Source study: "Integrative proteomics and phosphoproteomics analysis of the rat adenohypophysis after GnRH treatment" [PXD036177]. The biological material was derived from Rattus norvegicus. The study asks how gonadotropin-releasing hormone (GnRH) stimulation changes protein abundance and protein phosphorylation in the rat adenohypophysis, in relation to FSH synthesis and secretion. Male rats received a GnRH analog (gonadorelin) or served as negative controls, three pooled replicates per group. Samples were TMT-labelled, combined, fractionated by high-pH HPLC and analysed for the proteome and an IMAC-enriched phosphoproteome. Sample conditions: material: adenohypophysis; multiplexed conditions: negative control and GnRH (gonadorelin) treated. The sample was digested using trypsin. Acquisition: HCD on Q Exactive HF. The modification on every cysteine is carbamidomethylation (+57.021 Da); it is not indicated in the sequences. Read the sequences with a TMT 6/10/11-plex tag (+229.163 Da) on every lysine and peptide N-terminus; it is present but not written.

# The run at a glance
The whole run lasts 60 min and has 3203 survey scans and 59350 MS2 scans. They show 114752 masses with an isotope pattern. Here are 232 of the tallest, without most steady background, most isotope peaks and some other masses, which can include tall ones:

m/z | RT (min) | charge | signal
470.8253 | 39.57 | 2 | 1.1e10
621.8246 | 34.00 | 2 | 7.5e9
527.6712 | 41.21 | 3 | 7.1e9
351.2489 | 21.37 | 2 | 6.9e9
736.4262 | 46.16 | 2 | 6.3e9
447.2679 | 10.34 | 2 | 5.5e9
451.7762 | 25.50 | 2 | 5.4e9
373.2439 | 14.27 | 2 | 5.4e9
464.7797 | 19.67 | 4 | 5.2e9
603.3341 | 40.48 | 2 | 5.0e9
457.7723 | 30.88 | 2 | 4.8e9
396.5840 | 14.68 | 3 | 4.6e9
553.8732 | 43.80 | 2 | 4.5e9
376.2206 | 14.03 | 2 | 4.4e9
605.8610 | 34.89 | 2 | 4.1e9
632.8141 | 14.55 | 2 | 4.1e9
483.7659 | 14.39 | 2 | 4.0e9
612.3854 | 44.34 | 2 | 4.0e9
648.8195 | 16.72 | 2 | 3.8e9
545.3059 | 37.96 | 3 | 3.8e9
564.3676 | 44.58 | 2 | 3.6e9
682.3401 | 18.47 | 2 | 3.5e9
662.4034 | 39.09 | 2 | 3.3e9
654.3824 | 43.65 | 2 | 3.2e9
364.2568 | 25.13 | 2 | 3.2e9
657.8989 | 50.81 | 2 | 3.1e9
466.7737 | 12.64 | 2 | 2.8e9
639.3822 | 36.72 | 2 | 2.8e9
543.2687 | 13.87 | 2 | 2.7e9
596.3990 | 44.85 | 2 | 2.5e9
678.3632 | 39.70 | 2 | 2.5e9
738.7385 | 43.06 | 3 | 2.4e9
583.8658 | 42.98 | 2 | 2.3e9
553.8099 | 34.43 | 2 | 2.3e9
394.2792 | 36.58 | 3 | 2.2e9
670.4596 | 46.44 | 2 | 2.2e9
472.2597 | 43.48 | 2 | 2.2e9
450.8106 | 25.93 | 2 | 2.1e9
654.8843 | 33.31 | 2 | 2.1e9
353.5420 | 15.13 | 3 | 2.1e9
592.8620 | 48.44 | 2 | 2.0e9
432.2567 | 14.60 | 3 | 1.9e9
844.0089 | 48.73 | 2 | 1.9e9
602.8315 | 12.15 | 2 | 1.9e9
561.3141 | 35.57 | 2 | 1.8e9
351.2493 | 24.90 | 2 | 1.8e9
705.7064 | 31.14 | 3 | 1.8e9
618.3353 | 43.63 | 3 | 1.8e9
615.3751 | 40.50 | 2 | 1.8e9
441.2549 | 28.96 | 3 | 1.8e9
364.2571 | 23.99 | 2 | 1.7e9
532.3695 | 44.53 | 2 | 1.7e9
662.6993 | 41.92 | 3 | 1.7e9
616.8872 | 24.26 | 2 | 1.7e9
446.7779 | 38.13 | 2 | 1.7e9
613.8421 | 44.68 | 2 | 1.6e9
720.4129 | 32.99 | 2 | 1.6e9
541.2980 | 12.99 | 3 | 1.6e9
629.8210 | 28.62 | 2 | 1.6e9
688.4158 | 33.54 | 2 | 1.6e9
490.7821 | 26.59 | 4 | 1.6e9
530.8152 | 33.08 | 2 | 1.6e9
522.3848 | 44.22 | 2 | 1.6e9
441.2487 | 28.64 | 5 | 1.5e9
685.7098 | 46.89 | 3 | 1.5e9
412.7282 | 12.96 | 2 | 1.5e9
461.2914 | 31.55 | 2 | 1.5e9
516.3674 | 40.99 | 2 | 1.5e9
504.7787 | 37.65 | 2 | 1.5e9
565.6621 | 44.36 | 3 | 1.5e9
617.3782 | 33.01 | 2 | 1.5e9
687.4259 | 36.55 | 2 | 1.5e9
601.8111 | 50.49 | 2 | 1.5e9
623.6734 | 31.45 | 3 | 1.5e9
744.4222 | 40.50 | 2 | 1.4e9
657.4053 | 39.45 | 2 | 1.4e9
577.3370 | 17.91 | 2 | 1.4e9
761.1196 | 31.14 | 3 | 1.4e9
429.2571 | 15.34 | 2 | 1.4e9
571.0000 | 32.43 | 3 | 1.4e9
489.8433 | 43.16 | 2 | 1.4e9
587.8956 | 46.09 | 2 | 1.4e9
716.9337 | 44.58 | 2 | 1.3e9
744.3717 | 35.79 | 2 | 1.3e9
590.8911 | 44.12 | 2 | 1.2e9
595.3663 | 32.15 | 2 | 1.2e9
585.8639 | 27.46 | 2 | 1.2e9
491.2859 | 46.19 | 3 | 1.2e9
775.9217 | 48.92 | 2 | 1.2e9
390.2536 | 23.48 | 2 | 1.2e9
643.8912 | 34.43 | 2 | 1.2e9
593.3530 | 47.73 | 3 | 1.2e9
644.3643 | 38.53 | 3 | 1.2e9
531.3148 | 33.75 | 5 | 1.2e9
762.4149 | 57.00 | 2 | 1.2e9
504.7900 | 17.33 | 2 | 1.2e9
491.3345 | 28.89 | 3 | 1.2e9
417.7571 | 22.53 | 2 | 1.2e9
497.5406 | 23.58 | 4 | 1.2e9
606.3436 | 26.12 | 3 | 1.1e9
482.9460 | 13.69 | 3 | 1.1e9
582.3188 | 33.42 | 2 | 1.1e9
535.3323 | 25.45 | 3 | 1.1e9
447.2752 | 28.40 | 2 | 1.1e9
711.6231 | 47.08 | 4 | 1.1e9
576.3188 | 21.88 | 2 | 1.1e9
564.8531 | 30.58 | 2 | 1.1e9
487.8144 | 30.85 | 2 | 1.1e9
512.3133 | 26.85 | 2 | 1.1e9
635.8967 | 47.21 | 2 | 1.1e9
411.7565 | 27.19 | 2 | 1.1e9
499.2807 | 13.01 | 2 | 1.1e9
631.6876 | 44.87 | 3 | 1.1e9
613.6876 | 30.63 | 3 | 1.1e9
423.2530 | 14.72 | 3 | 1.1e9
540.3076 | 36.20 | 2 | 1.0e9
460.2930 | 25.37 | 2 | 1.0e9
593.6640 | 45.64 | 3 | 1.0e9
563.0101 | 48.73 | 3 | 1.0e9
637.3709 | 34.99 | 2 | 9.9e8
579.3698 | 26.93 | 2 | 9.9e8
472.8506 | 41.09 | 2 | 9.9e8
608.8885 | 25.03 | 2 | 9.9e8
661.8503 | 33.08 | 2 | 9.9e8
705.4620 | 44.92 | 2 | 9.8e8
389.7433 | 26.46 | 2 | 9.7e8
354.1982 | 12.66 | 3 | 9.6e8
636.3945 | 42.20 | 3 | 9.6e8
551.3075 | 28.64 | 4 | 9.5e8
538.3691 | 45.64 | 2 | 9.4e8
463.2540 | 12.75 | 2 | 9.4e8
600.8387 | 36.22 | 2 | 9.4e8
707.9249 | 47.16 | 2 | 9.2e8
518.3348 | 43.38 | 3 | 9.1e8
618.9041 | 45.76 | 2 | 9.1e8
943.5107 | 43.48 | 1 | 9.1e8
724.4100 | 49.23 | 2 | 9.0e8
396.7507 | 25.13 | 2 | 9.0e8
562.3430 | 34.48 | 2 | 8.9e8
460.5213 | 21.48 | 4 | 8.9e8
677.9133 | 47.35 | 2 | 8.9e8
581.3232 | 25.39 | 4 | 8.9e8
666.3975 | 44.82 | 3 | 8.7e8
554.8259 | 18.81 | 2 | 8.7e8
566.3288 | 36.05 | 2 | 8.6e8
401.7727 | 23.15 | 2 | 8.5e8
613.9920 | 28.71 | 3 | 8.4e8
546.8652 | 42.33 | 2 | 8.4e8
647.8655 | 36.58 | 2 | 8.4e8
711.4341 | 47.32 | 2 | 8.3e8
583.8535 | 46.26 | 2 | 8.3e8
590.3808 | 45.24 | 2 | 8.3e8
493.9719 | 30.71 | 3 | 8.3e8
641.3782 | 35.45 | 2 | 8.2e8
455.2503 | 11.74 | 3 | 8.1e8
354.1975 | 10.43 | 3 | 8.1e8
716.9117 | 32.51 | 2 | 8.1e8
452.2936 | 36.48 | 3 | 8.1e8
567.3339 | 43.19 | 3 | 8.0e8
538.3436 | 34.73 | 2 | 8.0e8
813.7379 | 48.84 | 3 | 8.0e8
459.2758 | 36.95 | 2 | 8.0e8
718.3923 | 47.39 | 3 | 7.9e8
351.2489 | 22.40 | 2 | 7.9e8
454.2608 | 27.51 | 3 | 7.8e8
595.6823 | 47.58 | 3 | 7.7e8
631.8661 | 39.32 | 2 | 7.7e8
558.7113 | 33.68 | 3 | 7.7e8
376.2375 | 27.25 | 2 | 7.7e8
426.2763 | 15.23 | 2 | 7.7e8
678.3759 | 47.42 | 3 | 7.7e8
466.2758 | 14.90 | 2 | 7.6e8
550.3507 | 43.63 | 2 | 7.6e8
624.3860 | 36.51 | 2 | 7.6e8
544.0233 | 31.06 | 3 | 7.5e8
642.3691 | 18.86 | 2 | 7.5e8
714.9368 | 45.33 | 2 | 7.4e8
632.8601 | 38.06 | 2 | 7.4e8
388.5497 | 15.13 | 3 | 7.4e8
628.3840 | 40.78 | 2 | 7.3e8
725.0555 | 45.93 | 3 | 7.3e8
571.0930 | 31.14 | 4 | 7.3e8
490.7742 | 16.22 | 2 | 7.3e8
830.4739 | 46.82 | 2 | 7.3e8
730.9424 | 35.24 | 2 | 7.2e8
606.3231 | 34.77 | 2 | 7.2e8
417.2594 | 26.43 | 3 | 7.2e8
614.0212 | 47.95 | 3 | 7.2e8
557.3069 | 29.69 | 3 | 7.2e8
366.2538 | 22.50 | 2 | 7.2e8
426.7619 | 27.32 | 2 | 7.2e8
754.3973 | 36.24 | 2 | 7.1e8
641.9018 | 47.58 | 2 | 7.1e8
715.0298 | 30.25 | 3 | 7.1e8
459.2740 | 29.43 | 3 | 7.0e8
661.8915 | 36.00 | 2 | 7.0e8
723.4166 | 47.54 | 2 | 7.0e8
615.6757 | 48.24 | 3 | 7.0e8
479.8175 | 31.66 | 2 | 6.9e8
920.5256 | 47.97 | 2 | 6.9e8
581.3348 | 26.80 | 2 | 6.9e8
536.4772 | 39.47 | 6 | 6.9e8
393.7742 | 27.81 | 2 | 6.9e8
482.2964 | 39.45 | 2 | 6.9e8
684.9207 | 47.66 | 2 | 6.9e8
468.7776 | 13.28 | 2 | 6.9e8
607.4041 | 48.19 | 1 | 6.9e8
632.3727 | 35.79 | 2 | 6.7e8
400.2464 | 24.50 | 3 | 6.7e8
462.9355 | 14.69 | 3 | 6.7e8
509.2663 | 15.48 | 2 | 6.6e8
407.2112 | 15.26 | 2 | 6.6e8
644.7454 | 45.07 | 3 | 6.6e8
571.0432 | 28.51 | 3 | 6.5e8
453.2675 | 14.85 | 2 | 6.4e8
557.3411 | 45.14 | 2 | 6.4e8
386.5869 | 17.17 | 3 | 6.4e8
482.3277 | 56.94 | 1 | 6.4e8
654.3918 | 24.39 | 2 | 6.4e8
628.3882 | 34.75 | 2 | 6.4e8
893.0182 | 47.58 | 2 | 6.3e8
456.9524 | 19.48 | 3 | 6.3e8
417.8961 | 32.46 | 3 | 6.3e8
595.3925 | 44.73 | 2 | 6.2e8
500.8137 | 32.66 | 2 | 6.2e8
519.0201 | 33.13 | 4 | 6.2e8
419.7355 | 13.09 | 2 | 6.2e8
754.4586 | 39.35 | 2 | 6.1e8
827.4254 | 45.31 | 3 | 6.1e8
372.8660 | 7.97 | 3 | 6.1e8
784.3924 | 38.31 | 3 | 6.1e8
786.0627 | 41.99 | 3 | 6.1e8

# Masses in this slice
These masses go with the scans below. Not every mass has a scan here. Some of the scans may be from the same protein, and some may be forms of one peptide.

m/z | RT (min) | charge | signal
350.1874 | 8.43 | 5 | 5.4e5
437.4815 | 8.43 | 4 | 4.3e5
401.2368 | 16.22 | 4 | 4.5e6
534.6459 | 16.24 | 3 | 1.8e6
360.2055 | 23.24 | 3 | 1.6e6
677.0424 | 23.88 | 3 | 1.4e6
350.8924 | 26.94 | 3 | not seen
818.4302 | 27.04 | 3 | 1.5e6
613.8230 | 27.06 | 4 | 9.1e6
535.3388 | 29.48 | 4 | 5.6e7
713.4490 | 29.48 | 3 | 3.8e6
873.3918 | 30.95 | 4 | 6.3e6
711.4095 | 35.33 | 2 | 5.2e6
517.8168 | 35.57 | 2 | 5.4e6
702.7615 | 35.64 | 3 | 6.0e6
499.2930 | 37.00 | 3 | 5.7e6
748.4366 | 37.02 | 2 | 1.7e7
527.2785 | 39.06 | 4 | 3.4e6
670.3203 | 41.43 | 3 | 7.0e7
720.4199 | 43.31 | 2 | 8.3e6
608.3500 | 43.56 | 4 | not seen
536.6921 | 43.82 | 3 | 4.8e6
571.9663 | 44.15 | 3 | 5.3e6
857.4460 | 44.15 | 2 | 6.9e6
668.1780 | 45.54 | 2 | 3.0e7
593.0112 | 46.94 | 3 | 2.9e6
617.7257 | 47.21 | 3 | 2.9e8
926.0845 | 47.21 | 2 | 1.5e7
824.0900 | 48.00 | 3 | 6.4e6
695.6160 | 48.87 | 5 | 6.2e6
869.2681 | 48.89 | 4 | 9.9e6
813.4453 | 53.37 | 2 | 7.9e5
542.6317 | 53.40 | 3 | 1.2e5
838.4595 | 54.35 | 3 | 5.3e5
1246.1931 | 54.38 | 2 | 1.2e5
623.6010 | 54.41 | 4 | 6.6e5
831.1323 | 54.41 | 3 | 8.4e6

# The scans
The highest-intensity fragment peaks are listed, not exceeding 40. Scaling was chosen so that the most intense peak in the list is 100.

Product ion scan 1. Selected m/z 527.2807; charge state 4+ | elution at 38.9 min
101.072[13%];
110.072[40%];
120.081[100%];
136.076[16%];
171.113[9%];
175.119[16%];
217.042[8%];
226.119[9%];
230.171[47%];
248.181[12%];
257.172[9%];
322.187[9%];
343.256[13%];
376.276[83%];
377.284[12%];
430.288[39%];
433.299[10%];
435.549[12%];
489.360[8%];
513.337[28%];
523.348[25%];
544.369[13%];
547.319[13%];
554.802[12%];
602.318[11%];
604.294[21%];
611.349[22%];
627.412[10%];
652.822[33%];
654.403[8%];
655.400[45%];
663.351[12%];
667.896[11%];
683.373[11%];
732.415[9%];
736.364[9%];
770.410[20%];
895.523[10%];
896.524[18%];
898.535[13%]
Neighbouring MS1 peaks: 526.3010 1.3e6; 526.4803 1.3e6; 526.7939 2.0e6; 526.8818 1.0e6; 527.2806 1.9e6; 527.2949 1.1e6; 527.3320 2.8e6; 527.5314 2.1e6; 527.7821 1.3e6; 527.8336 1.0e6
Suggested sequence: LSPQFPSEEDSFHK (0.99)
Source protein: Translation initiation factor eIF2B subunit beta (Eif2b2, Q62818)
Peak labels: 101.072 [imm. Q], 110.072 [imm. H], 120.081 [imm. F], 226.119 [int. PQ], 230.171 [tag ion], 257.172 [y2++], 343.256 [b1], 376.276 [y1], 430.288 [b2], 435.549 [y9+++], 513.337 [y2], 604.294 [y8++], 652.822 [y9++], 655.400 [b4]

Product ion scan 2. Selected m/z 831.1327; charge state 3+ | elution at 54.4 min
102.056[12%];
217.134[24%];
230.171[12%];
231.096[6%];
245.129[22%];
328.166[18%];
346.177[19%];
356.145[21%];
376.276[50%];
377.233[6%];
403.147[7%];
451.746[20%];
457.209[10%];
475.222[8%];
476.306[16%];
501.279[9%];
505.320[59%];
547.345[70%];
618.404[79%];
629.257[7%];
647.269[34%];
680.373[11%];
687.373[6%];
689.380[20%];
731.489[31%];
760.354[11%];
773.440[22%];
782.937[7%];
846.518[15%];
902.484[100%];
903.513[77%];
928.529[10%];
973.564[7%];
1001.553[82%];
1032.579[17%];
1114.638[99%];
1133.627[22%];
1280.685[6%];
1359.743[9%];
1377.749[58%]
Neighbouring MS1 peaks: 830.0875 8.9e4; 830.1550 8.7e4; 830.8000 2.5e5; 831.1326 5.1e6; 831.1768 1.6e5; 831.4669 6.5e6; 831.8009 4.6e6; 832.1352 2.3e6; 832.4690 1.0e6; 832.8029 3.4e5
Suggested sequence: FVAPEEVLPFTEGDILEK (0.99)
Source protein: Translation initiation factor eIF2B subunit beta (Eif2b2, Q62818)
Peak labels: 102.056 [imm. E], 217.134 [int. PF-CO], 230.171 [tag ion], 231.096 [int. TE], 245.129 [int. PF], 328.166 [int. PFT-H2O], 346.177 [int. PFT], 356.145 [int. PEE], 376.276 [y1], 403.147 [int. TEGD], 475.222 [int. PFTE], 476.306 [b2], 505.320 [y2], 547.345 [b3], 618.404 [y3], 647.269 [int. PFTEGD], 680.373 [y10-H2O++], 689.380 [y10++], 731.489 [y4], 773.440 [b5], 846.518 [y5], 902.484 [b6], 973.564 [a7], 1001.553 [b7], 1032.579 [y7], 1114.638 [b8], 1133.627 [y8], 1280.685 [y9], 1359.743 [y10-H2O], 1377.749 [y10]

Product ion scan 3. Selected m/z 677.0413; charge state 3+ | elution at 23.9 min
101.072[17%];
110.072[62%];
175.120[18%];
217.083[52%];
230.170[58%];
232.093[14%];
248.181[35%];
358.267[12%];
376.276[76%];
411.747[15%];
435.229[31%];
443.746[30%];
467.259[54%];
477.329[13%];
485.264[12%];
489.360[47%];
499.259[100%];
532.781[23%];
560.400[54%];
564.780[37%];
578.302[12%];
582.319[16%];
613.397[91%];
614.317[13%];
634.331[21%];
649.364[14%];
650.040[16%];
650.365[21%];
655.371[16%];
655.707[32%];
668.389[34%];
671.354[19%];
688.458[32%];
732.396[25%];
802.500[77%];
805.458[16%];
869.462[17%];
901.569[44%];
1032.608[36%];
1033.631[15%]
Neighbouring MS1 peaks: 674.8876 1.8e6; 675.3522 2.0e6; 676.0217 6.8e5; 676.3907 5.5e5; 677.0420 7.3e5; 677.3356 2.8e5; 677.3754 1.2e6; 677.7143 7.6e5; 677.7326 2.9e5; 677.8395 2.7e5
Suggested sequence: M(ox)VQQHQMVNQALK (0.99)
Source protein: BolA family member 3 (Bola3, A0ABK0LLV6)
Peak labels: 101.072 [imm. Q], 110.072 [imm. H], 230.170 [tag ion], 358.267 [y1-H2O], 376.276 [y1], 435.229 [b5++], 489.360 [y2], 499.259 [b6++], 560.400 [y3], 564.780 [b7++], 614.317 [b8++], 649.364 [y9++], 655.707 [parent-CH4SO+++], 688.458 [y4], 732.396 [b4], 802.500 [y5], 805.458 [b5-CH4SO], 869.462 [b5], 901.569 [y6], 1032.608 [y7]

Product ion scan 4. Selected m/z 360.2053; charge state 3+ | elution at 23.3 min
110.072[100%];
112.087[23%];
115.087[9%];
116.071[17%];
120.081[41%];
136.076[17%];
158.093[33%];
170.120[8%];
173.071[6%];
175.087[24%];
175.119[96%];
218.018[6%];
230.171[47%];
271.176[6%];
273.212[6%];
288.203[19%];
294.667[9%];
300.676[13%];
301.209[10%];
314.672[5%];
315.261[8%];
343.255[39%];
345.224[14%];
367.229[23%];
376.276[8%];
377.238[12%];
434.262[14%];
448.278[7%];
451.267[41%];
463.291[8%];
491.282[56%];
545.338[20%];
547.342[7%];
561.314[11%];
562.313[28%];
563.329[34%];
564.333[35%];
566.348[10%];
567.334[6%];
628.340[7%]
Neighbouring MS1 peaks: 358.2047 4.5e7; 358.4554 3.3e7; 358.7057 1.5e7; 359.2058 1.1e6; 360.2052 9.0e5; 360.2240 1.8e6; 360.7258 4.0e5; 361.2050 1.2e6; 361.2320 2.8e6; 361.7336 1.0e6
Suggested sequence: FGGHYLR (0.99)
Source protein: Pleckstrin homology domain-containing family G member 5 (Plekhg5, Q6RFZ7)
Peak labels: 110.072 [imm. H], 112.087 [imm. R-NH3], 120.081 [imm. F], 136.076 [imm. Y], 158.093 [y1-NH3], 175.119 [y1], 230.171 [tag ion], 271.176 [y2-NH3], 288.203 [y2], 294.667 [y4++], 314.672 [b4++], 377.238 [b1], 434.262 [b2], 451.267 [y3], 463.291 [a3], 491.282 [b3], 628.340 [b4]

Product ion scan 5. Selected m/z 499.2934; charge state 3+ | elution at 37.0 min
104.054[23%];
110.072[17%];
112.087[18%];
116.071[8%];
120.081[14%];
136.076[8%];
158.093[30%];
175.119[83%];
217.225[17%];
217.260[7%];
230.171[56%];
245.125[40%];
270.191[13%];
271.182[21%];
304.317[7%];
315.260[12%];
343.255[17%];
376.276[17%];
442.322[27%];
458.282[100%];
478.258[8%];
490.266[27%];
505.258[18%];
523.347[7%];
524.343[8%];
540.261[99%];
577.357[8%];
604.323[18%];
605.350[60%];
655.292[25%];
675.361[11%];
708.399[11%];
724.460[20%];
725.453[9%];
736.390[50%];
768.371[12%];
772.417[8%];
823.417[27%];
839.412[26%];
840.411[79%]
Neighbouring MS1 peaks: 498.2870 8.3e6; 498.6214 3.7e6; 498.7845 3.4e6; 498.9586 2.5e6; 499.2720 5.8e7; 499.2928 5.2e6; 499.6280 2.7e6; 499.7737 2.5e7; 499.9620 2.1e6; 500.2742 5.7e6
Suggested sequence: VLPAGGPAVACVR (0.98)
Source protein: Inhibitor of carbonic anhydrase (Inhca, A0ABK0LXQ3)
Peak labels: 112.087 [imm. R-NH3], 158.093 [y1-NH3], 175.119 [y1], 230.171 [tag ion], 442.322 [b2], 505.258 [y4], 604.323 [y5], 675.361 [y6], 724.460 [b6], 772.417 [y7]

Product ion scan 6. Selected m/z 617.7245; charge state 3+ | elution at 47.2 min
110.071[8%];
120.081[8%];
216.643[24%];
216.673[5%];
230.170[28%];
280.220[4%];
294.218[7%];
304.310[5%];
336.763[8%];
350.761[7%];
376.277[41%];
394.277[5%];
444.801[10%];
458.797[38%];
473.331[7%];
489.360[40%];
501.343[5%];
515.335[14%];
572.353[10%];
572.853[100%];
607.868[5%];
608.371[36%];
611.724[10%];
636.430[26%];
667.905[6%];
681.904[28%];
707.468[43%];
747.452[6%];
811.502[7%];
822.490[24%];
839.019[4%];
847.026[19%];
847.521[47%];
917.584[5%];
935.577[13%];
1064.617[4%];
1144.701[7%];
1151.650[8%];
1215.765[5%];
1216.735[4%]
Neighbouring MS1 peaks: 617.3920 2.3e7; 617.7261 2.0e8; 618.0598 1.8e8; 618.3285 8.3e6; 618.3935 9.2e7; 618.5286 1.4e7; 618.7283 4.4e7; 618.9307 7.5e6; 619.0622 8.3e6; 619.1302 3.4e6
Suggested sequence: KISELDAFLK (0.99)
Source protein: Proteasome activator complex subunit 1 (Psme1, Q63797)
Peak labels: 120.081 [imm. F], 230.170 [tag ion], 294.218 [b1++], 350.761 [b2++], 376.277 [y1], 394.277 [b3++], 458.797 [b4++], 489.360 [y2], 515.335 [b5++], 572.853 [b6++], 608.371 [b7++], 611.724 [parent-H2O+++], 636.430 [y3], 681.904 [b8++], 707.468 [y4], 822.490 [y5], 935.577 [y6], 1064.617 [y7], 1144.701 [b6], 1151.650 [y8]

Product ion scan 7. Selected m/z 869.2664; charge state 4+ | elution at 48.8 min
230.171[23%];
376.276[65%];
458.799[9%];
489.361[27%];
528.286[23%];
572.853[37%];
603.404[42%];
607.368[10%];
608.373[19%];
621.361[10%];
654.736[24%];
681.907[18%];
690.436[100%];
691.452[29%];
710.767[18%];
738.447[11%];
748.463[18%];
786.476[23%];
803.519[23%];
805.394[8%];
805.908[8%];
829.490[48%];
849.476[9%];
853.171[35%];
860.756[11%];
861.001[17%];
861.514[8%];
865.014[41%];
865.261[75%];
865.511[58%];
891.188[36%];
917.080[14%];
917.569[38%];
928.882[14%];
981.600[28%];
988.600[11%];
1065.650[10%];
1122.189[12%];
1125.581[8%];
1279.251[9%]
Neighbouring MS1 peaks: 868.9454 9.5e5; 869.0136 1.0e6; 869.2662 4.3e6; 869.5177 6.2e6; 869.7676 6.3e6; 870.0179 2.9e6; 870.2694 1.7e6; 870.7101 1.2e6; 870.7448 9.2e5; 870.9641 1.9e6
Relative to scan 6, the neutral mass is about 1622.88 Da heavier. Shared peaks include scan 6's b4++, b6++, b7++, b8++, y1 and y2.
Suggested sequence: KISELDAFLKEPALNEANLSNLK (0.99)
Source protein: Proteasome activator complex subunit 1 (Psme1, Q63797)
Peak labels: 230.171 [tag ion], 376.276 [y1], 458.799 [b4++], 489.361 [y2], 572.853 [b6++], 603.404 [y3], 608.373 [b7++], 654.736 [b11+++], 681.907 [b8++], 690.436 [y4], 710.767 [b13+++], 738.447 [b9++], 748.463 [b14+++], 786.476 [b15+++], 803.519 [y5], 829.490 [b16+++], 853.171 [b17+++], 865.014 [parent-NH3++++], 865.261 [parent-NH3++++ 13C], 865.511 [parent-NH3++++ 13C2], 891.188 [b18+++], 917.080 [b10++], 917.569 [y6], 928.882 [b19+++], 981.600 [b11++], 988.600 [y7], 1065.650 [b13++], 1122.189 [b14++], 1279.251 [b17++]

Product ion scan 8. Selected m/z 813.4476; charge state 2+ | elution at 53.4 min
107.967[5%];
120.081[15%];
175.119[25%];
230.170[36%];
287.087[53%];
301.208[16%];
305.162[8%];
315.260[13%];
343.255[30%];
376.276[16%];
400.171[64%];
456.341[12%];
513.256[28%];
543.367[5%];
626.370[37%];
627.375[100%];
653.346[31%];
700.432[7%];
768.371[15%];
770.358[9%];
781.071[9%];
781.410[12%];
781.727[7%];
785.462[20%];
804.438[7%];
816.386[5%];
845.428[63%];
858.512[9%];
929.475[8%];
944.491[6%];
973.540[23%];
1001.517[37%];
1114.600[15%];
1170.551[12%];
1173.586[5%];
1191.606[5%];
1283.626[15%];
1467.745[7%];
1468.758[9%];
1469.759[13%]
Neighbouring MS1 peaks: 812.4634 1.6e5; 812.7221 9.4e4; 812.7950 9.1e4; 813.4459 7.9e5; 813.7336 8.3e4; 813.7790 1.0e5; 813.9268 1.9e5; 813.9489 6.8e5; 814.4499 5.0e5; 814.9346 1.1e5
Suggested sequence: LLSSLDDMSLFR (0.99)
Source protein: Vacuolar protein sorting 13 homolog A (Vps13a, A0A8I5ZVN0)
Peak labels: 120.081 [imm. F], 175.119 [y1], 230.170 [tag ion], 305.162 [y2-NH3], 315.260 [a1], 343.255 [b1], 456.341 [b2], 543.367 [b3], 653.346 [y5], 768.371 [y6], 804.438 [parent-H2O++], 858.512 [b6], 973.540 [b7], 1170.551 [y10], 1173.586 [b9-H2O], 1191.606 [b9], 1283.626 [y11]

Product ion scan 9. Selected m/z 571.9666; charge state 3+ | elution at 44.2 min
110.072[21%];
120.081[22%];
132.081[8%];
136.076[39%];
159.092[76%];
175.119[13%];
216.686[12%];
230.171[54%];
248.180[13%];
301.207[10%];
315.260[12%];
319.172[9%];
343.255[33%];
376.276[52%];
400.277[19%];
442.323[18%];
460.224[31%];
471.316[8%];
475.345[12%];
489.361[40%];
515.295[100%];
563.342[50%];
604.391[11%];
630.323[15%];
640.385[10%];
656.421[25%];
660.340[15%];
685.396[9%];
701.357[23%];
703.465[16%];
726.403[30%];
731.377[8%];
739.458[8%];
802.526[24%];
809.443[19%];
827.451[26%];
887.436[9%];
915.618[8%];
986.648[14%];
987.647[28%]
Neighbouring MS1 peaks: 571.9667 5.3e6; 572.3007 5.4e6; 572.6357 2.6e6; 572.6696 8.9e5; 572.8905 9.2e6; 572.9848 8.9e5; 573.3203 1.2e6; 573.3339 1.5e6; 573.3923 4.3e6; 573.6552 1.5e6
Suggested sequence: AVYYTWADPVGSR (0.99)
Source protein: Vacuolar protein sorting 13 homolog A (Vps13a, A0A8I5ZVN0)
Peak labels: 136.076 [imm. Y], 159.092 [imm. W], 175.119 [y1], 230.171 [tag ion], 301.207 [b1], 319.172 [y3], 400.277 [b2], 515.295 [y5], 563.342 [b3], 630.323 [y6], 701.357 [y7], 726.403 [b4], 809.443 [b5-H2O], 827.451 [b5], 887.436 [y8]

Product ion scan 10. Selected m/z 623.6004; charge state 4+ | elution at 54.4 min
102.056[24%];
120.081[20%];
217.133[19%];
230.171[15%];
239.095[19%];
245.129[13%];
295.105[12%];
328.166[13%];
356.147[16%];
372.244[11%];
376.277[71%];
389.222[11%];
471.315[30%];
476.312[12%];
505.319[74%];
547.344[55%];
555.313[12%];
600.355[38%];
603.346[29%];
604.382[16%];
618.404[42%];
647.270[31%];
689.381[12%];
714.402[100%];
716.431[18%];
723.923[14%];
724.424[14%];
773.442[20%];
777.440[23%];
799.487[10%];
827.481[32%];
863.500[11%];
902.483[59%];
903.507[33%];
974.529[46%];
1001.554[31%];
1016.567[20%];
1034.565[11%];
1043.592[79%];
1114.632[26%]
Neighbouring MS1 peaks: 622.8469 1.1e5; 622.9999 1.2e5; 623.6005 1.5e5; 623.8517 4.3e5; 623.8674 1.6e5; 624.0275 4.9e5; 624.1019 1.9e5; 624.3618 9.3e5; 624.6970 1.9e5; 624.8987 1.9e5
Same neutral mass as scan 2, at another charge and at about the same time. Shared peaks include that scan's b5, b6, b7, b8, y1, y2, y3 and y10++.
Suggested sequence: FVAPEEVLPFTEGDILEK (0.99)
Source protein: Translation initiation factor eIF2B subunit beta (Eif2b2, Q62818)
Peak labels: 102.056 [imm. E], 120.081 [imm. F], 230.171 [tag ion], 356.147 [int. PEE], 376.277 [y1], 476.312 [b2], 505.319 [y2], 547.344 [b3], 618.404 [y3], 647.270 [int. PFTEGD], 689.381 [y10++], 773.442 [b5], 902.483 [b6], 1001.554 [b7], 1114.632 [b8]

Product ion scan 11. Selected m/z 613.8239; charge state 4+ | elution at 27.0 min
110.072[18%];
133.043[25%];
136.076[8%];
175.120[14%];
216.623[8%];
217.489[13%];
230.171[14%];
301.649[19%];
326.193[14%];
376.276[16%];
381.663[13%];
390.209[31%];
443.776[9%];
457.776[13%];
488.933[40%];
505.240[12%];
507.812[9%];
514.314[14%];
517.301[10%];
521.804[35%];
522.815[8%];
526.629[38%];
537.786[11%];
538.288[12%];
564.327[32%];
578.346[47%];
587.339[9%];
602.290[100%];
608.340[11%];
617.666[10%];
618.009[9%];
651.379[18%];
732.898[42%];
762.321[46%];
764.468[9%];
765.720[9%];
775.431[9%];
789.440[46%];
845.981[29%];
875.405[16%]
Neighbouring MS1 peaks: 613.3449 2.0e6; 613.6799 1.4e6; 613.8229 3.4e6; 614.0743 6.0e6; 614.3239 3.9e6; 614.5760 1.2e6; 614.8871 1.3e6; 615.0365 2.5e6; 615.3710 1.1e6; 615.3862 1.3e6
Suggested sequence: KADRDQYELLCPDNTR (0.99)
Source protein: Inhibitor of carbonic anhydrase (Inhca, A0ABK0LXQ3)
Peak labels: 133.043 [imm. C(cam)], 136.076 [imm. Y], 175.120 [y1], 230.171 [tag ion], 301.649 [y5++], 381.663 [y6++], 390.209 [y3], 488.933 [b8+++], 505.240 [y4], 522.815 [b5++], 526.629 [b9+++], 564.327 [b10+++], 602.290 [y5], 617.666 [b11+++], 732.898 [b8++], 762.321 [y6], 789.440 [b9++], 845.981 [b10++], 875.405 [y7]

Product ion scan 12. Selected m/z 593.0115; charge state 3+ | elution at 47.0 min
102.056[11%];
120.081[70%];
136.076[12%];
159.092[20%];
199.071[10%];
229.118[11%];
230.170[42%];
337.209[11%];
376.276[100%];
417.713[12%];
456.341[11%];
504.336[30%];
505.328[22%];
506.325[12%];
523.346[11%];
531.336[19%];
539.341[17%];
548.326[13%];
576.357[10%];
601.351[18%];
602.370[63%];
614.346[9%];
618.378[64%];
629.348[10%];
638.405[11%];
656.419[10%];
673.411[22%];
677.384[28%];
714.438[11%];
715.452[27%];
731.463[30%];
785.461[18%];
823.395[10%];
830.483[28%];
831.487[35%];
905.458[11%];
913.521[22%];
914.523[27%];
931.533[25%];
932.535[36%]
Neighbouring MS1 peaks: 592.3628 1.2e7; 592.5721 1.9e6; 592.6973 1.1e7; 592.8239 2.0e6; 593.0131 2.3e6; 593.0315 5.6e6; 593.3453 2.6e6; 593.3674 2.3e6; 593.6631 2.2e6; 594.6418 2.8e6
Suggested sequence: VVLDEFTAPAEK (0.99)
Source protein: NEDD4-binding protein 1 (N4bp1, D3ZT79)
Peak labels: 102.056 [imm. E], 120.081 [imm. F], 230.170 [tag ion], 337.209 [y4++], 376.276 [y1], 576.357 [y3], 638.405 [b4-H2O], 656.419 [b4], 673.411 [y4], 785.461 [b5], 914.523 [b6-H2O], 932.535 [b6]

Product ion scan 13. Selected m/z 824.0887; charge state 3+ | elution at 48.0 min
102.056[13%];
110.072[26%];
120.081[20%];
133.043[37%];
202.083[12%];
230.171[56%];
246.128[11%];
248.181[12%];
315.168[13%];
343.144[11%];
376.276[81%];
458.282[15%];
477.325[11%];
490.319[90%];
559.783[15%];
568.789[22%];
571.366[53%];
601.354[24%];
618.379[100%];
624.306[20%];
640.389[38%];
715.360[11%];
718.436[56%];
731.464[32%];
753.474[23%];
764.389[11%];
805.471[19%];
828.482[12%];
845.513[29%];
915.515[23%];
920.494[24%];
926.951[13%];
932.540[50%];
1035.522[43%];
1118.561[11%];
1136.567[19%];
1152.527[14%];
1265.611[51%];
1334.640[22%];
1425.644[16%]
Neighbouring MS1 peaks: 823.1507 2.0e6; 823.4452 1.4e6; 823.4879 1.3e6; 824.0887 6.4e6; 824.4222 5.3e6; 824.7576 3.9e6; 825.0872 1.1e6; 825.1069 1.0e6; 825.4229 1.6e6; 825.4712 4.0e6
Suggested sequence: DLLFSDDTECLSNLQNK (0.99)
Source protein: Inhibitor of carbonic anhydrase (Inhca, A0ABK0LXQ3)
Peak labels: 102.056 [imm. E], 120.081 [imm. F], 133.043 [imm. C(cam)], 202.083 [int. SN], 230.171 [tag ion], 315.168 [int. LSN], 376.276 [y1], 458.282 [b2], 490.319 [y2], 571.366 [b3], 601.354 [y3-NH3], 618.379 [y3], 718.436 [b4], 731.464 [y4], 805.471 [b5], 828.482 [y5-NH3], 845.513 [y5], 915.515 [y6-NH3], 920.494 [b6], 932.540 [y6], 1035.522 [b7], 1118.561 [b8-H2O], 1136.567 [b8], 1265.611 [b9], 1425.644 [b10]

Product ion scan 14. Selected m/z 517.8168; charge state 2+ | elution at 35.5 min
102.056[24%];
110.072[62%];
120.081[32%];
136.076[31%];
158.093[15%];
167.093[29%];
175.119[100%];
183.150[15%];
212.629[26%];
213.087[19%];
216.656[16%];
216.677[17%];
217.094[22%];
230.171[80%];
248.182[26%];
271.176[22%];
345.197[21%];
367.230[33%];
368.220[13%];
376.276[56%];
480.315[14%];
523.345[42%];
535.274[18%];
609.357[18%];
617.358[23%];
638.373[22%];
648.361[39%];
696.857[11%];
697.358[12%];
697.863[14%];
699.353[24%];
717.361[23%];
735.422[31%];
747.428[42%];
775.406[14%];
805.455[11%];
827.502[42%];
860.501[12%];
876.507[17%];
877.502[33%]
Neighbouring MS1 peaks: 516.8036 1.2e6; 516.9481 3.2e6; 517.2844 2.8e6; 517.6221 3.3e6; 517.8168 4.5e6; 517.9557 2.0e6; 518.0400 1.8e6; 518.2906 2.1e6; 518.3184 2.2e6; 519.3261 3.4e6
Suggested sequence: SMSIVLR (0.90)
Source protein: Vacuolar protein sorting 13 homolog A (Vps13a, A0A8I5ZVN0)
Peak labels: 158.093 [y1-NH3], 175.119 [y1], 230.171 [tag ion], 271.176 [y2-NH3], 535.274 [b3], 648.361 [b4], 747.428 [b5]

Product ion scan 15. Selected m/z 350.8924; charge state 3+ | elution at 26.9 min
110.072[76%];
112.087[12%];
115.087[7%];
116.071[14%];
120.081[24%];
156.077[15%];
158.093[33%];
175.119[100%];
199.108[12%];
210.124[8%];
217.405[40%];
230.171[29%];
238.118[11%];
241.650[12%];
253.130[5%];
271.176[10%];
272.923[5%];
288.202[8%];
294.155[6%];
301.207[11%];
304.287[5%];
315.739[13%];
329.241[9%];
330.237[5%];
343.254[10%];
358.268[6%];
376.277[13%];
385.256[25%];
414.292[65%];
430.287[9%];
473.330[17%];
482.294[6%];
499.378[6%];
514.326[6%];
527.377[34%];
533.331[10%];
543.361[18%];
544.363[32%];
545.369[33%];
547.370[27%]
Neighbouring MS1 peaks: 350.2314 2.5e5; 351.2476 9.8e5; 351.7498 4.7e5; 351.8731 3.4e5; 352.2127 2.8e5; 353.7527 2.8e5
Suggested sequence: no reliable match

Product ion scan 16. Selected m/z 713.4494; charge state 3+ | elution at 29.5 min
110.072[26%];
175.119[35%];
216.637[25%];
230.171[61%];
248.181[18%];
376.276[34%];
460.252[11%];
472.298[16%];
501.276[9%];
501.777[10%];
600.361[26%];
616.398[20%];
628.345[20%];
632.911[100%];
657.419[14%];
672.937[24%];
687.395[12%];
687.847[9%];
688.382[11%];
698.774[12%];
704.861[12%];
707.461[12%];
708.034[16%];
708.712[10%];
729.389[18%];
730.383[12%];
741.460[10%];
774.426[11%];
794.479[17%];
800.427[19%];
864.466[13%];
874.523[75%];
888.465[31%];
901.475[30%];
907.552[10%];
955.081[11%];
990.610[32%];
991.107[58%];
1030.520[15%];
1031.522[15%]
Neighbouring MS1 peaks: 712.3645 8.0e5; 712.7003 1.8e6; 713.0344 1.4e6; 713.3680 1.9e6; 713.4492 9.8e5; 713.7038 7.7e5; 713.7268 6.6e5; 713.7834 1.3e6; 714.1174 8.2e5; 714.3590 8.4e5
Suggested sequence: GVGTLHLKPTATQK (0.90)
Source protein: Nuclear pore complex protein Nup50 (Nup50, O08587)
Peak labels: 110.072 [imm. H], 230.171 [tag ion], 376.276 [y1], 616.398 [y7++], 632.911 [b8++], 657.419 [b5], 672.937 [y8++], 741.460 [y9++], 794.479 [b6], 874.523 [y6], 907.552 [b7]

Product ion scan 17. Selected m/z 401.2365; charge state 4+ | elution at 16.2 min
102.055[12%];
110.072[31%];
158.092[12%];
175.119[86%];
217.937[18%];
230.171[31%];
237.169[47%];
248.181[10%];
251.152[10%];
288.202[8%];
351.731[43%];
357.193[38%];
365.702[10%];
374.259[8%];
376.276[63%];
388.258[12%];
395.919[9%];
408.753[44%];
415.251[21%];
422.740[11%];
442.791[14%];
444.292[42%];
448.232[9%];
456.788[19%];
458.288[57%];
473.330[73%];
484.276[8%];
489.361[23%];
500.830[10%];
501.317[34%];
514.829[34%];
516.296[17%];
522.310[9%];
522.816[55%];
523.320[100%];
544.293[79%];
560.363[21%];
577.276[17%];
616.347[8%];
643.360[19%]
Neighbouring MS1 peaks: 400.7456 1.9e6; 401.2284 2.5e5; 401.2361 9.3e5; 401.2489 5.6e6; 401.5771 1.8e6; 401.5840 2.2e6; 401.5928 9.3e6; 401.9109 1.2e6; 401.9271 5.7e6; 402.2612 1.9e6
Suggested sequence: KTSHLECIR (0.99)
Source protein: Inhibitor of carbonic anhydrase (Inhca, A0ABK0LXQ3)
Peak labels: 102.055 [imm. E], 110.072 [imm. H], 158.092 [y1-NH3], 175.119 [y1], 230.171 [tag ion], 288.202 [y2], 388.258 [b3++], 448.232 [y3], 456.788 [b4++], 577.276 [y4]

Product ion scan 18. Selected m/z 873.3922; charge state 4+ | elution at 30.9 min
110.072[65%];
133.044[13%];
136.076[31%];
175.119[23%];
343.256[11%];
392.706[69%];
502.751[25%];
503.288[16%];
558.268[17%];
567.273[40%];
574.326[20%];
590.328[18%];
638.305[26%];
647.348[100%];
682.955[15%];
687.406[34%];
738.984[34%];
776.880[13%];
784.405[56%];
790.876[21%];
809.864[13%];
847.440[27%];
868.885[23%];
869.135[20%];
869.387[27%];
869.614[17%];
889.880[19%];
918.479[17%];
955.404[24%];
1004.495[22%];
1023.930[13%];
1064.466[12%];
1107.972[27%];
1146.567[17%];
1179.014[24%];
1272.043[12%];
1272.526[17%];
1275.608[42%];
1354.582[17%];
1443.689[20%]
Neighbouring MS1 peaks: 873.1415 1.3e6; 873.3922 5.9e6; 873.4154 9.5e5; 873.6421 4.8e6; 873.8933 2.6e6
Suggested sequence: LCALCAGGNEPAHMCAANNDEGYHGSSGALR as its M+1 isotope (0.99)
Source protein: Inhibitor of carbonic anhydrase (Inhca, A0ABK0LXQ3)
Peak labels: 110.072 [imm. H], 133.044 [imm. C(cam)], 136.076 [imm. Y], 175.119 [y1], 343.256 [b1], 392.706 [y8++], 502.751 [y10++], 503.288 [b2], 558.268 [y11-H2O++], 567.273 [y11++], 574.326 [b3], 590.328 [y6], 647.348 [y7], 682.955 [y19+++], 687.406 [b4], 738.984 [y21+++], 784.405 [y8], 790.876 [b13++], 809.864 [y16++], 847.440 [b5], 868.885 [parent-NH3++++], 869.135 [parent-NH3++++ 13C], 869.387 [parent-NH3++++ 13C2], 889.880 [y17++], 918.479 [b6], 955.404 [y18++], 1004.495 [y10], 1023.930 [y19++], 1064.466 [b18++], 1107.972 [y21++], 1146.567 [b9], 1179.014 [b20++], 1272.043 [b22++], 1275.608 [b10], 1443.689 [b12]

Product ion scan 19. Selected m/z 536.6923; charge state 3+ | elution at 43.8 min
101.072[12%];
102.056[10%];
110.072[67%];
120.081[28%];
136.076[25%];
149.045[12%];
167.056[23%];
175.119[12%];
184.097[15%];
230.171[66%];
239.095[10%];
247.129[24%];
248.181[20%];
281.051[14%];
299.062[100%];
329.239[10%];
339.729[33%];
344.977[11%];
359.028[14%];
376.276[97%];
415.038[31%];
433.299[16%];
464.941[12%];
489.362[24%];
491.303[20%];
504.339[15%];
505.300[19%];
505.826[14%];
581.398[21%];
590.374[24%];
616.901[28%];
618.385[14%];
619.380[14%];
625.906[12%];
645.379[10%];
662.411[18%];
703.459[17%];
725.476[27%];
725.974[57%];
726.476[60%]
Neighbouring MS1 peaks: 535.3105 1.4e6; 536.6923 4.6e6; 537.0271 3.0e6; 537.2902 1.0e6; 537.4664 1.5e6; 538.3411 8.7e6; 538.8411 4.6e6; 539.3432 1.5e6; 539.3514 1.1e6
Suggested sequence: VIRPPLLVDK (0.99)
Source protein: Pleckstrin homology domain-containing family G member 5 (Plekhg5, Q6RFZ7)
Peak labels: 230.171 [tag ion], 329.239 [b1], 339.729 [b4-NH3++], 376.276 [y1], 491.303 [y2], 505.826 [y7++], 581.398 [b3-NH3], 590.374 [y3], 616.901 [b9++], 703.459 [y4]

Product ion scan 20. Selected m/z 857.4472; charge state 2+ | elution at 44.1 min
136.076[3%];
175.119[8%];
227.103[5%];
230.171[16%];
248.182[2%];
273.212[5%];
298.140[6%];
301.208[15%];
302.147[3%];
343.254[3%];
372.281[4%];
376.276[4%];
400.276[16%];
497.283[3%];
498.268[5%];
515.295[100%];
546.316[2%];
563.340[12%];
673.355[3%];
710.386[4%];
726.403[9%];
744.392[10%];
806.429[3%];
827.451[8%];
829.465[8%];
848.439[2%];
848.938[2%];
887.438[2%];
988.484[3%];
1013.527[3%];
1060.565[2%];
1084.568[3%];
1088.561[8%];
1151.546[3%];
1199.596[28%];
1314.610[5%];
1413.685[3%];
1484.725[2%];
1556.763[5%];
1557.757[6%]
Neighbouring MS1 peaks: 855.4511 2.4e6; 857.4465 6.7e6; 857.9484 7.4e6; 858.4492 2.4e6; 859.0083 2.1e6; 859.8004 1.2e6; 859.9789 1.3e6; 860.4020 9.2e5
The same neutral mass as scan 9, in a different charge state and at about the same time. Shared peaks include scan 9's b1, b2, b3, b4, b5, y1, y5 and y8.
Suggested sequence: AVYYTWADPVGSR (0.99)
Source protein: Vacuolar protein sorting 13 homolog A (Vps13a, A0A8I5ZVN0)
Peak labels: 136.076 [imm. Y], 175.119 [y1], 230.171 [tag ion], 273.212 [a1], 301.208 [b1], 302.147 [y3-NH3], 372.281 [a2], 400.276 [b2], 497.283 [y5-H2O], 498.268 [y5-NH3], 515.295 [y5], 563.340 [b3], 726.403 [b4], 827.451 [b5], 848.439 [parent-H2O++], 848.938 [parent-NH3++], 887.438 [y8], 988.484 [y9], 1013.527 [b6], 1084.568 [b7], 1151.546 [y10], 1199.596 [b8], 1314.610 [y11], 1413.685 [y12]

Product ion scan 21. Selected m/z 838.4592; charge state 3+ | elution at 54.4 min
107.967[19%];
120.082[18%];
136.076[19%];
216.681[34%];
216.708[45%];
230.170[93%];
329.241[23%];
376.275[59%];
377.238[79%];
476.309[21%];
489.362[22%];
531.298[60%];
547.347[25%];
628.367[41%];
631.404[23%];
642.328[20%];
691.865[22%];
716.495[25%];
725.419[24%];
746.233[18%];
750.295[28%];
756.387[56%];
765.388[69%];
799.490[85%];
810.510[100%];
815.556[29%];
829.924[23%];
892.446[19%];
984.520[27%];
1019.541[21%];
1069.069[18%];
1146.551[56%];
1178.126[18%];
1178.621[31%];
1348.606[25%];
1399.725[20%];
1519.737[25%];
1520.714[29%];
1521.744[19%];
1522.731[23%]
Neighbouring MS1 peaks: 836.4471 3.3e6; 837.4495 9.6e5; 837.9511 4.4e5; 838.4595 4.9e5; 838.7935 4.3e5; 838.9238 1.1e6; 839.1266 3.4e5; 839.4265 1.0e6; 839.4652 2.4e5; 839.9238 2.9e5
Suggested sequence: unidentified

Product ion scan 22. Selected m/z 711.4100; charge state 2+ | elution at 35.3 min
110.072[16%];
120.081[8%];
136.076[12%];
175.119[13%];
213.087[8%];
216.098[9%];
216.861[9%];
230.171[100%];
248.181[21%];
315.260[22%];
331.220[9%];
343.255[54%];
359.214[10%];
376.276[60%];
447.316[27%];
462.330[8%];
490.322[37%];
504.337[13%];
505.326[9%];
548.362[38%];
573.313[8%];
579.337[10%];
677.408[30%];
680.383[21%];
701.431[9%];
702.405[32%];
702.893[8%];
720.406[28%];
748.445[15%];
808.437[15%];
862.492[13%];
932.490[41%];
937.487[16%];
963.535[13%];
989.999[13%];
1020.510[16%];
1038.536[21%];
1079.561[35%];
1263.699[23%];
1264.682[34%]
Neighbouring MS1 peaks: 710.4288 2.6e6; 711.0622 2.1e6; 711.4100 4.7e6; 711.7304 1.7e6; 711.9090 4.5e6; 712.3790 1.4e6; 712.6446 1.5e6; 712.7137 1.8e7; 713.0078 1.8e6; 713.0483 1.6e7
Suggested sequence: IFPDSEQK (0.99)
Source protein: NEDD4-binding protein 1 (N4bp1, D3ZT79)
Peak labels: 120.081 [imm. F], 230.171 [tag ion], 315.260 [a1], 343.255 [b1], 376.276 [y1], 462.330 [a2], 490.322 [b2], 504.337 [y2], 702.405 [b4], 702.893 [parent-NH3++], 720.406 [y4], 932.490 [y6], 1079.561 [y7]

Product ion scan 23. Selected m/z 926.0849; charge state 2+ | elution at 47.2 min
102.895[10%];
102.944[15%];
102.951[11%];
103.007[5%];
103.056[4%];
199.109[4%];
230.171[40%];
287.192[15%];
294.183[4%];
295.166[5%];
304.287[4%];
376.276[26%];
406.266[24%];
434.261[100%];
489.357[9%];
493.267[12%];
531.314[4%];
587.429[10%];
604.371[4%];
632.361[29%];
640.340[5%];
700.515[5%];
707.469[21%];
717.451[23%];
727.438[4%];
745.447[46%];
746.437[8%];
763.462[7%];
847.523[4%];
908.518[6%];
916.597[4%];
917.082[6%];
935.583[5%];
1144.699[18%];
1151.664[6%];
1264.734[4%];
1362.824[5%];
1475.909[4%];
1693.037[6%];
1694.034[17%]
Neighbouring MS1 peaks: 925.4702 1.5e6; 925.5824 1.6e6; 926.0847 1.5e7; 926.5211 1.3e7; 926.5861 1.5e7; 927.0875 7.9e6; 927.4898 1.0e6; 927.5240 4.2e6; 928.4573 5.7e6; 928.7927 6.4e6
The same neutral mass as scan 6, at another charge and at about the same time. Recurring here: that scan's b6, y1, y2, y4, y6 and y8.
Suggested sequence: KISELDAFLK (0.99)
Source protein: Proteasome activator complex subunit 1 (Psme1, Q63797)
Peak labels: 230.171 [tag ion], 376.276 [y1], 489.357 [y2], 587.429 [b1], 700.515 [b2], 707.469 [y4], 916.597 [b4], 917.082 [parent-H2O++], 935.583 [y6], 1144.699 [b6], 1151.664 [y8], 1264.734 [y9], 1362.824 [b8], 1475.909 [b9]

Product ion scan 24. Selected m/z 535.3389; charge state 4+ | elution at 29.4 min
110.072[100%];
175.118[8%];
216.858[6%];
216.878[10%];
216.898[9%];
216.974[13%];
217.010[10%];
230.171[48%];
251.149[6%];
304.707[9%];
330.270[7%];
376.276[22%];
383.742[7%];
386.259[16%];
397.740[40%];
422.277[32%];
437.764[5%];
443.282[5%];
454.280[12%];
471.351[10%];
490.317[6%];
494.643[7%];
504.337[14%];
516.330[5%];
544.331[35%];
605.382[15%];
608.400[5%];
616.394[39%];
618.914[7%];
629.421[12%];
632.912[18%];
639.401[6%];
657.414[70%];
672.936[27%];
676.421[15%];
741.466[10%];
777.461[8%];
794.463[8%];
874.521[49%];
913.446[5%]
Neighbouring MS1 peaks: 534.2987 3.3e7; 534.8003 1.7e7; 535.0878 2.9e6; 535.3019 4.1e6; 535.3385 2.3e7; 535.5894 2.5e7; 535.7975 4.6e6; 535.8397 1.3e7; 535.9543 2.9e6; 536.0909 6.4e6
The same neutral mass as scan 16, in a different charge state and at about the same time. The peaks in common include scan 16's b5, b8++, y1, y6, y7++, y8++ and y9++.
Suggested sequence: GVGTLHLKPTATQK (0.99)
Source protein: Nuclear pore complex protein Nup50 (Nup50, O08587)
Peak labels: 110.072 [imm. H], 230.171 [tag ion], 251.149 [int. LH], 376.276 [y1], 386.259 [b2], 397.740 [b6++], 422.277 [b8+++], 437.764 [y6++], 443.282 [b3], 454.280 [b7++], 471.351 [int. LK], 494.643 [y9+++], 504.337 [y2], 544.331 [b4], 605.382 [y3], 616.394 [y7++], 629.421 [a5], 632.912 [b8++], 639.401 [b5-H2O], 657.414 [b5], 672.936 [y8++], 676.421 [y4], 741.466 [y9++], 777.461 [y5], 874.521 [y6]

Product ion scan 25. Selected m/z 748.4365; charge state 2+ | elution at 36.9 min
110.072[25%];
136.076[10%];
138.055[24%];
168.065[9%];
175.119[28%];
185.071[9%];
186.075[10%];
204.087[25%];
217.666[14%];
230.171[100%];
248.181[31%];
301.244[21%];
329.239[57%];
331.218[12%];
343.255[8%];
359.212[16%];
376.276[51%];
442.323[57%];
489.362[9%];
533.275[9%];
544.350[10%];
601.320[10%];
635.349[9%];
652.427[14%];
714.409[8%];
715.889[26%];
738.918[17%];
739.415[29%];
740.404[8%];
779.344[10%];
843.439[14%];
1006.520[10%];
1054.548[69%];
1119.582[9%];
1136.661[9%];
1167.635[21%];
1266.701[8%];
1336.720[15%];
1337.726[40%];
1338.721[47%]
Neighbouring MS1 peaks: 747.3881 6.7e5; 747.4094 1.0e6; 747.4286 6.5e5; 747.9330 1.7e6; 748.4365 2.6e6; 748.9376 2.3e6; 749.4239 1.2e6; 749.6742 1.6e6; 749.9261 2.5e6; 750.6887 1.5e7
Suggested sequence: VLPAGGPAVACVR (0.80) or EGANLEYLK as its M+1 isotope (0.15)
More than one sequence is compatible with the scan.
Source protein: Inhibitor of carbonic anhydrase (Inhca, A0ABK0LXQ3), if the peptide is right
Peak labels (best match): 175.119 [y1], 230.171 [tag ion], 301.244 [a1], 329.239 [b1], 442.323 [b2], 1054.548 [y11], 1167.635 [y12]

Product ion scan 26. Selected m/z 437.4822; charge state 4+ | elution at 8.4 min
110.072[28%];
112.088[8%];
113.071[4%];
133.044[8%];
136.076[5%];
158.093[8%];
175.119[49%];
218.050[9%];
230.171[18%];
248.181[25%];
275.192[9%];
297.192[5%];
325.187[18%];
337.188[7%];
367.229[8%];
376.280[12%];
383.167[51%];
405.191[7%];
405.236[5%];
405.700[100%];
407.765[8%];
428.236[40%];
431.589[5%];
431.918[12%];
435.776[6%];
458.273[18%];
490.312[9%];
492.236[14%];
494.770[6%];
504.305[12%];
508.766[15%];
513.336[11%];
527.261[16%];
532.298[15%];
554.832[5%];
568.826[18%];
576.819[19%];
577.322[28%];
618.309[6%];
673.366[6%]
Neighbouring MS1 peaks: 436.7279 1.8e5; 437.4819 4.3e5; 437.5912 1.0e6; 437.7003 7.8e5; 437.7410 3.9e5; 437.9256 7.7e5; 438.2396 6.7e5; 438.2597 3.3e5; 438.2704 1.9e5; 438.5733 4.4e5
Suggested sequence: DRPGHSHLCPSVR (0.85)
Source protein: RAB2, member RAS oncogene family-like (Ralgdsl2, A0ABZ3NN63)
Peak labels: 110.072 [imm. H], 112.088 [imm. R-NH3], 133.044 [imm. C(cam)], 158.093 [y1-NH3], 175.119 [y1], 230.171 [tag ion], 458.273 [y4], 508.766 [b7++], 618.309 [y5]

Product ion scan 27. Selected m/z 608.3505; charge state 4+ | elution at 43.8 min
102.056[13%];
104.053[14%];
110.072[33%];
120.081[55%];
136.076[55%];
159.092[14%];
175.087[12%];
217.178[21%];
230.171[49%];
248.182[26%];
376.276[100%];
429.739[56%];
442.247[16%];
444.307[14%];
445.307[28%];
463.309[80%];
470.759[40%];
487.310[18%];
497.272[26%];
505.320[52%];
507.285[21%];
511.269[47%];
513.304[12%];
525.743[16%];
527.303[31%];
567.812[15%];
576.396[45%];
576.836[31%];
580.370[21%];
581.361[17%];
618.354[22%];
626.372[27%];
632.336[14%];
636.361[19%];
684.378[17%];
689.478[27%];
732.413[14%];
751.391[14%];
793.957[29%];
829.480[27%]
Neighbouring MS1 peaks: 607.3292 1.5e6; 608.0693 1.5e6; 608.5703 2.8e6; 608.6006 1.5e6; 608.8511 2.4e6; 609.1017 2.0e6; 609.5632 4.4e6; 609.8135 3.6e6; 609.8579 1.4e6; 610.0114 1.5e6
Suggested sequence: VVVTEVKEEDAFYSK (0.90)
Source protein: Nuclear pore complex protein Nup50 (Nup50, O08587)
Peak labels: 102.056 [imm. E], 120.081 [imm. F], 136.076 [imm. Y], 230.171 [tag ion], 376.276 [y1], 463.309 [y2], 626.372 [y3], 793.957 [b10++], 829.480 [b11++]

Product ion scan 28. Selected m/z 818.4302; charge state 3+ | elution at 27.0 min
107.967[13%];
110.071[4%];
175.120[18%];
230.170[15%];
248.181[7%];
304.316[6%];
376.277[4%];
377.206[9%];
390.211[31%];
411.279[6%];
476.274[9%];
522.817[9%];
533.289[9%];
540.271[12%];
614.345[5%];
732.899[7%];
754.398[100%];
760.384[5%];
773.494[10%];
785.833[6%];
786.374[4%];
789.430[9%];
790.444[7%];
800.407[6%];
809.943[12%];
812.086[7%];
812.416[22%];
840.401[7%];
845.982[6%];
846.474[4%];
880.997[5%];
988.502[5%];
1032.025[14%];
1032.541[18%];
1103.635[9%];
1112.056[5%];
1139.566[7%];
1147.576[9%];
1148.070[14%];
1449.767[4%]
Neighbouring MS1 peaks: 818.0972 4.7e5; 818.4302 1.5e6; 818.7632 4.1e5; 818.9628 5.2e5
Suggested sequence: KADRDQYELLCPDNTR as its M+1 isotope (0.85)
Source protein: Inhibitor of carbonic anhydrase (Inhca, A0ABK0LXQ3)
Peak labels: 175.120 [y1], 230.170 [tag ion], 390.211 [y3], 522.817 [b5++], 732.899 [b8++], 773.494 [b3], 789.430 [b9++], 812.086 [parent-H2O+++], 812.416 [parent-NH3+++], 840.401 [y13++], 845.982 [b10++], 988.502 [y8], 1032.025 [b13++], 1139.566 [b15++]

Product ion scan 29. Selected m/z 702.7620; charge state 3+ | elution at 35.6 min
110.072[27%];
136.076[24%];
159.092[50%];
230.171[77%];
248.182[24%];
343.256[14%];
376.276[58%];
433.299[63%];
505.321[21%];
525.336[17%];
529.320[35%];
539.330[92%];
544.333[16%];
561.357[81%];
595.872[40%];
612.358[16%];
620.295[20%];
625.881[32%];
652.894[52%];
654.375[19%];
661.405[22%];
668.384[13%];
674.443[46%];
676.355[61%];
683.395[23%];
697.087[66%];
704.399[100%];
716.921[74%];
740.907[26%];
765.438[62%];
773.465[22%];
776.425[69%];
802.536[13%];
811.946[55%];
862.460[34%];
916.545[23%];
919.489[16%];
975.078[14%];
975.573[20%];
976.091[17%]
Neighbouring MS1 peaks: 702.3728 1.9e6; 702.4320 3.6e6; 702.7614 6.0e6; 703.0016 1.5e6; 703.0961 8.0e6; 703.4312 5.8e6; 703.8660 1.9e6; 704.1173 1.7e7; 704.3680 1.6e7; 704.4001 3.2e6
Suggested sequence: KGTGFQLNQLQGK (0.99)
Source protein: Inhibitor of carbonic anhydrase (Inhca, A0ABK0LXQ3)
Peak labels: 230.171 [tag ion], 376.276 [y1], 433.299 [y2], 539.330 [b6++], 544.333 [y3-NH3], 561.357 [y3], 595.872 [b7++], 652.894 [b8++], 674.443 [y4], 697.087 [parent-NH3+++], 716.921 [b9++], 773.465 [b10++], 916.545 [y6]

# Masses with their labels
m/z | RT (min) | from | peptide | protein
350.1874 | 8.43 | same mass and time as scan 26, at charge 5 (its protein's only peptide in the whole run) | DRPGHSHLCPSVR | Ralgdsl2 (rests on one peptide)
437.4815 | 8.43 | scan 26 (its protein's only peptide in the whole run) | DRPGHSHLCPSVR | Ralgdsl2 (rests on one peptide)
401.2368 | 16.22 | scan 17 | KTSHLECIR | Inhca
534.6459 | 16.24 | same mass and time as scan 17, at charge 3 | KTSHLECIR | Inhca
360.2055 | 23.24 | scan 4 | FGGHYLR | Plekhg5
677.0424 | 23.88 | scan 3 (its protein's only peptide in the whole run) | M(ox)VQQHQMVNQALK | Bola3 (rests on one peptide)
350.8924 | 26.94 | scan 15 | unassigned | -
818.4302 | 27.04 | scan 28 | KADRDQYELLCPDNTR as its M+1 isotope | Inhca
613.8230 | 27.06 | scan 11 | KADRDQYELLCPDNTR | Inhca
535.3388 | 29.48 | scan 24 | GVGTLHLKPTATQK | Nup50
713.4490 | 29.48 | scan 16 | GVGTLHLKPTATQK | Nup50
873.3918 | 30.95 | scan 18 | LCALCAGGNEPAHMCAANNDEGYHGSSGALR as its M+1 isotope | Inhca
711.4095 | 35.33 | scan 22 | IFPDSEQK | N4bp1
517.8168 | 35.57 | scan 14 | SMSIVLR | Vps13a
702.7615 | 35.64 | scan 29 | KGTGFQLNQLQGK | Inhca
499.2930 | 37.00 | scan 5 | VLPAGGPAVACVR | Inhca
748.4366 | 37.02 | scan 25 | VLPAGGPAVACVR (uncertain) | Inhca, if the peptide is right
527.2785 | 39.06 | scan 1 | LSPQFPSEEDSFHK | Eif2b2
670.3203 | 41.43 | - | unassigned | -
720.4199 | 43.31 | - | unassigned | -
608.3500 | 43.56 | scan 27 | VVVTEVKEEDAFYSK | Nup50
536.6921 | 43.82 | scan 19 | VIRPPLLVDK | Plekhg5
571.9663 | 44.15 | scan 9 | AVYYTWADPVGSR | Vps13a
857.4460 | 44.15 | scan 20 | AVYYTWADPVGSR | Vps13a
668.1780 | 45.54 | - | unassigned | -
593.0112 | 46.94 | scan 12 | VVLDEFTAPAEK | N4bp1
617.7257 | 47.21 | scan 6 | KISELDAFLK | Psme1
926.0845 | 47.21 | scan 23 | KISELDAFLK | Psme1
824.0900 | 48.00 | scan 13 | DLLFSDDTECLSNLQNK | Inhca
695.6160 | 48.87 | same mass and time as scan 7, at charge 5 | KISELDAFLKEPALNEANLSNLK | Psme1
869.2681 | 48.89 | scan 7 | KISELDAFLKEPALNEANLSNLK | Psme1
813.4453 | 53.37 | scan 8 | LLSSLDDMSLFR | Vps13a
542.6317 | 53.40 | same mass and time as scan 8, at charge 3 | LLSSLDDMSLFR | Vps13a
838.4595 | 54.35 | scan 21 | unassigned | -
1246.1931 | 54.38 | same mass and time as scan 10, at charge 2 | FVAPEEVLPFTEGDILEK | Eif2b2
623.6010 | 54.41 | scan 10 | FVAPEEVLPFTEGDILEK | Eif2b2
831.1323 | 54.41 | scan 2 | FVAPEEVLPFTEGDILEK | Eif2b2

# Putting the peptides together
- Scans 1, 2 and 10: 2 peptides of Translation initiation factor eIF2B subunit beta (Eif2b2, Q62818). These scans cover residues 274-305 of its 351 residues.
- Scans 4 and 19: 2 peptides of Pleckstrin homology domain-containing family G member 5 (Plekhg5, Q6RFZ7). These scans cover residues 174-180 and 662-671 of its 1039 residues.
- Scans 5, 11, 13, 17, 18, 28 and 29: 6 peptides of Inhibitor of carbonic anhydrase (Inhca, A0ABK0LXQ3). These scans cover residues 156-177, 230-242, 344-359, 622-652 and 757-773 of its 808 residues. Scan 25 may belong here too.
- Scans 6, 7 and 23: 2 peptides of Proteasome activator complex subunit 1 (Psme1, Q63797). These scans cover residues 36-58 of its 249 residues.
- Scans 8, 9, 14 and 20: 3 peptides of Vacuolar protein sorting 13 homolog A (Vps13a, A0A8I5ZVN0). These scans cover residues 495-501, 553-564 and 2535-2547 of its 3456 residues.
- Scans 12 and 22: 2 peptides of NEDD4-binding protein 1 (N4bp1, D3ZT79). These scans cover residues 5-16 and 861-868 of its 893 residues.
- Scans 16, 24 and 27: 2 peptides of Nuclear pore complex protein Nup50 (Nup50, O08587). These scans cover residues 346-360 and 376-389 of its 467 residues.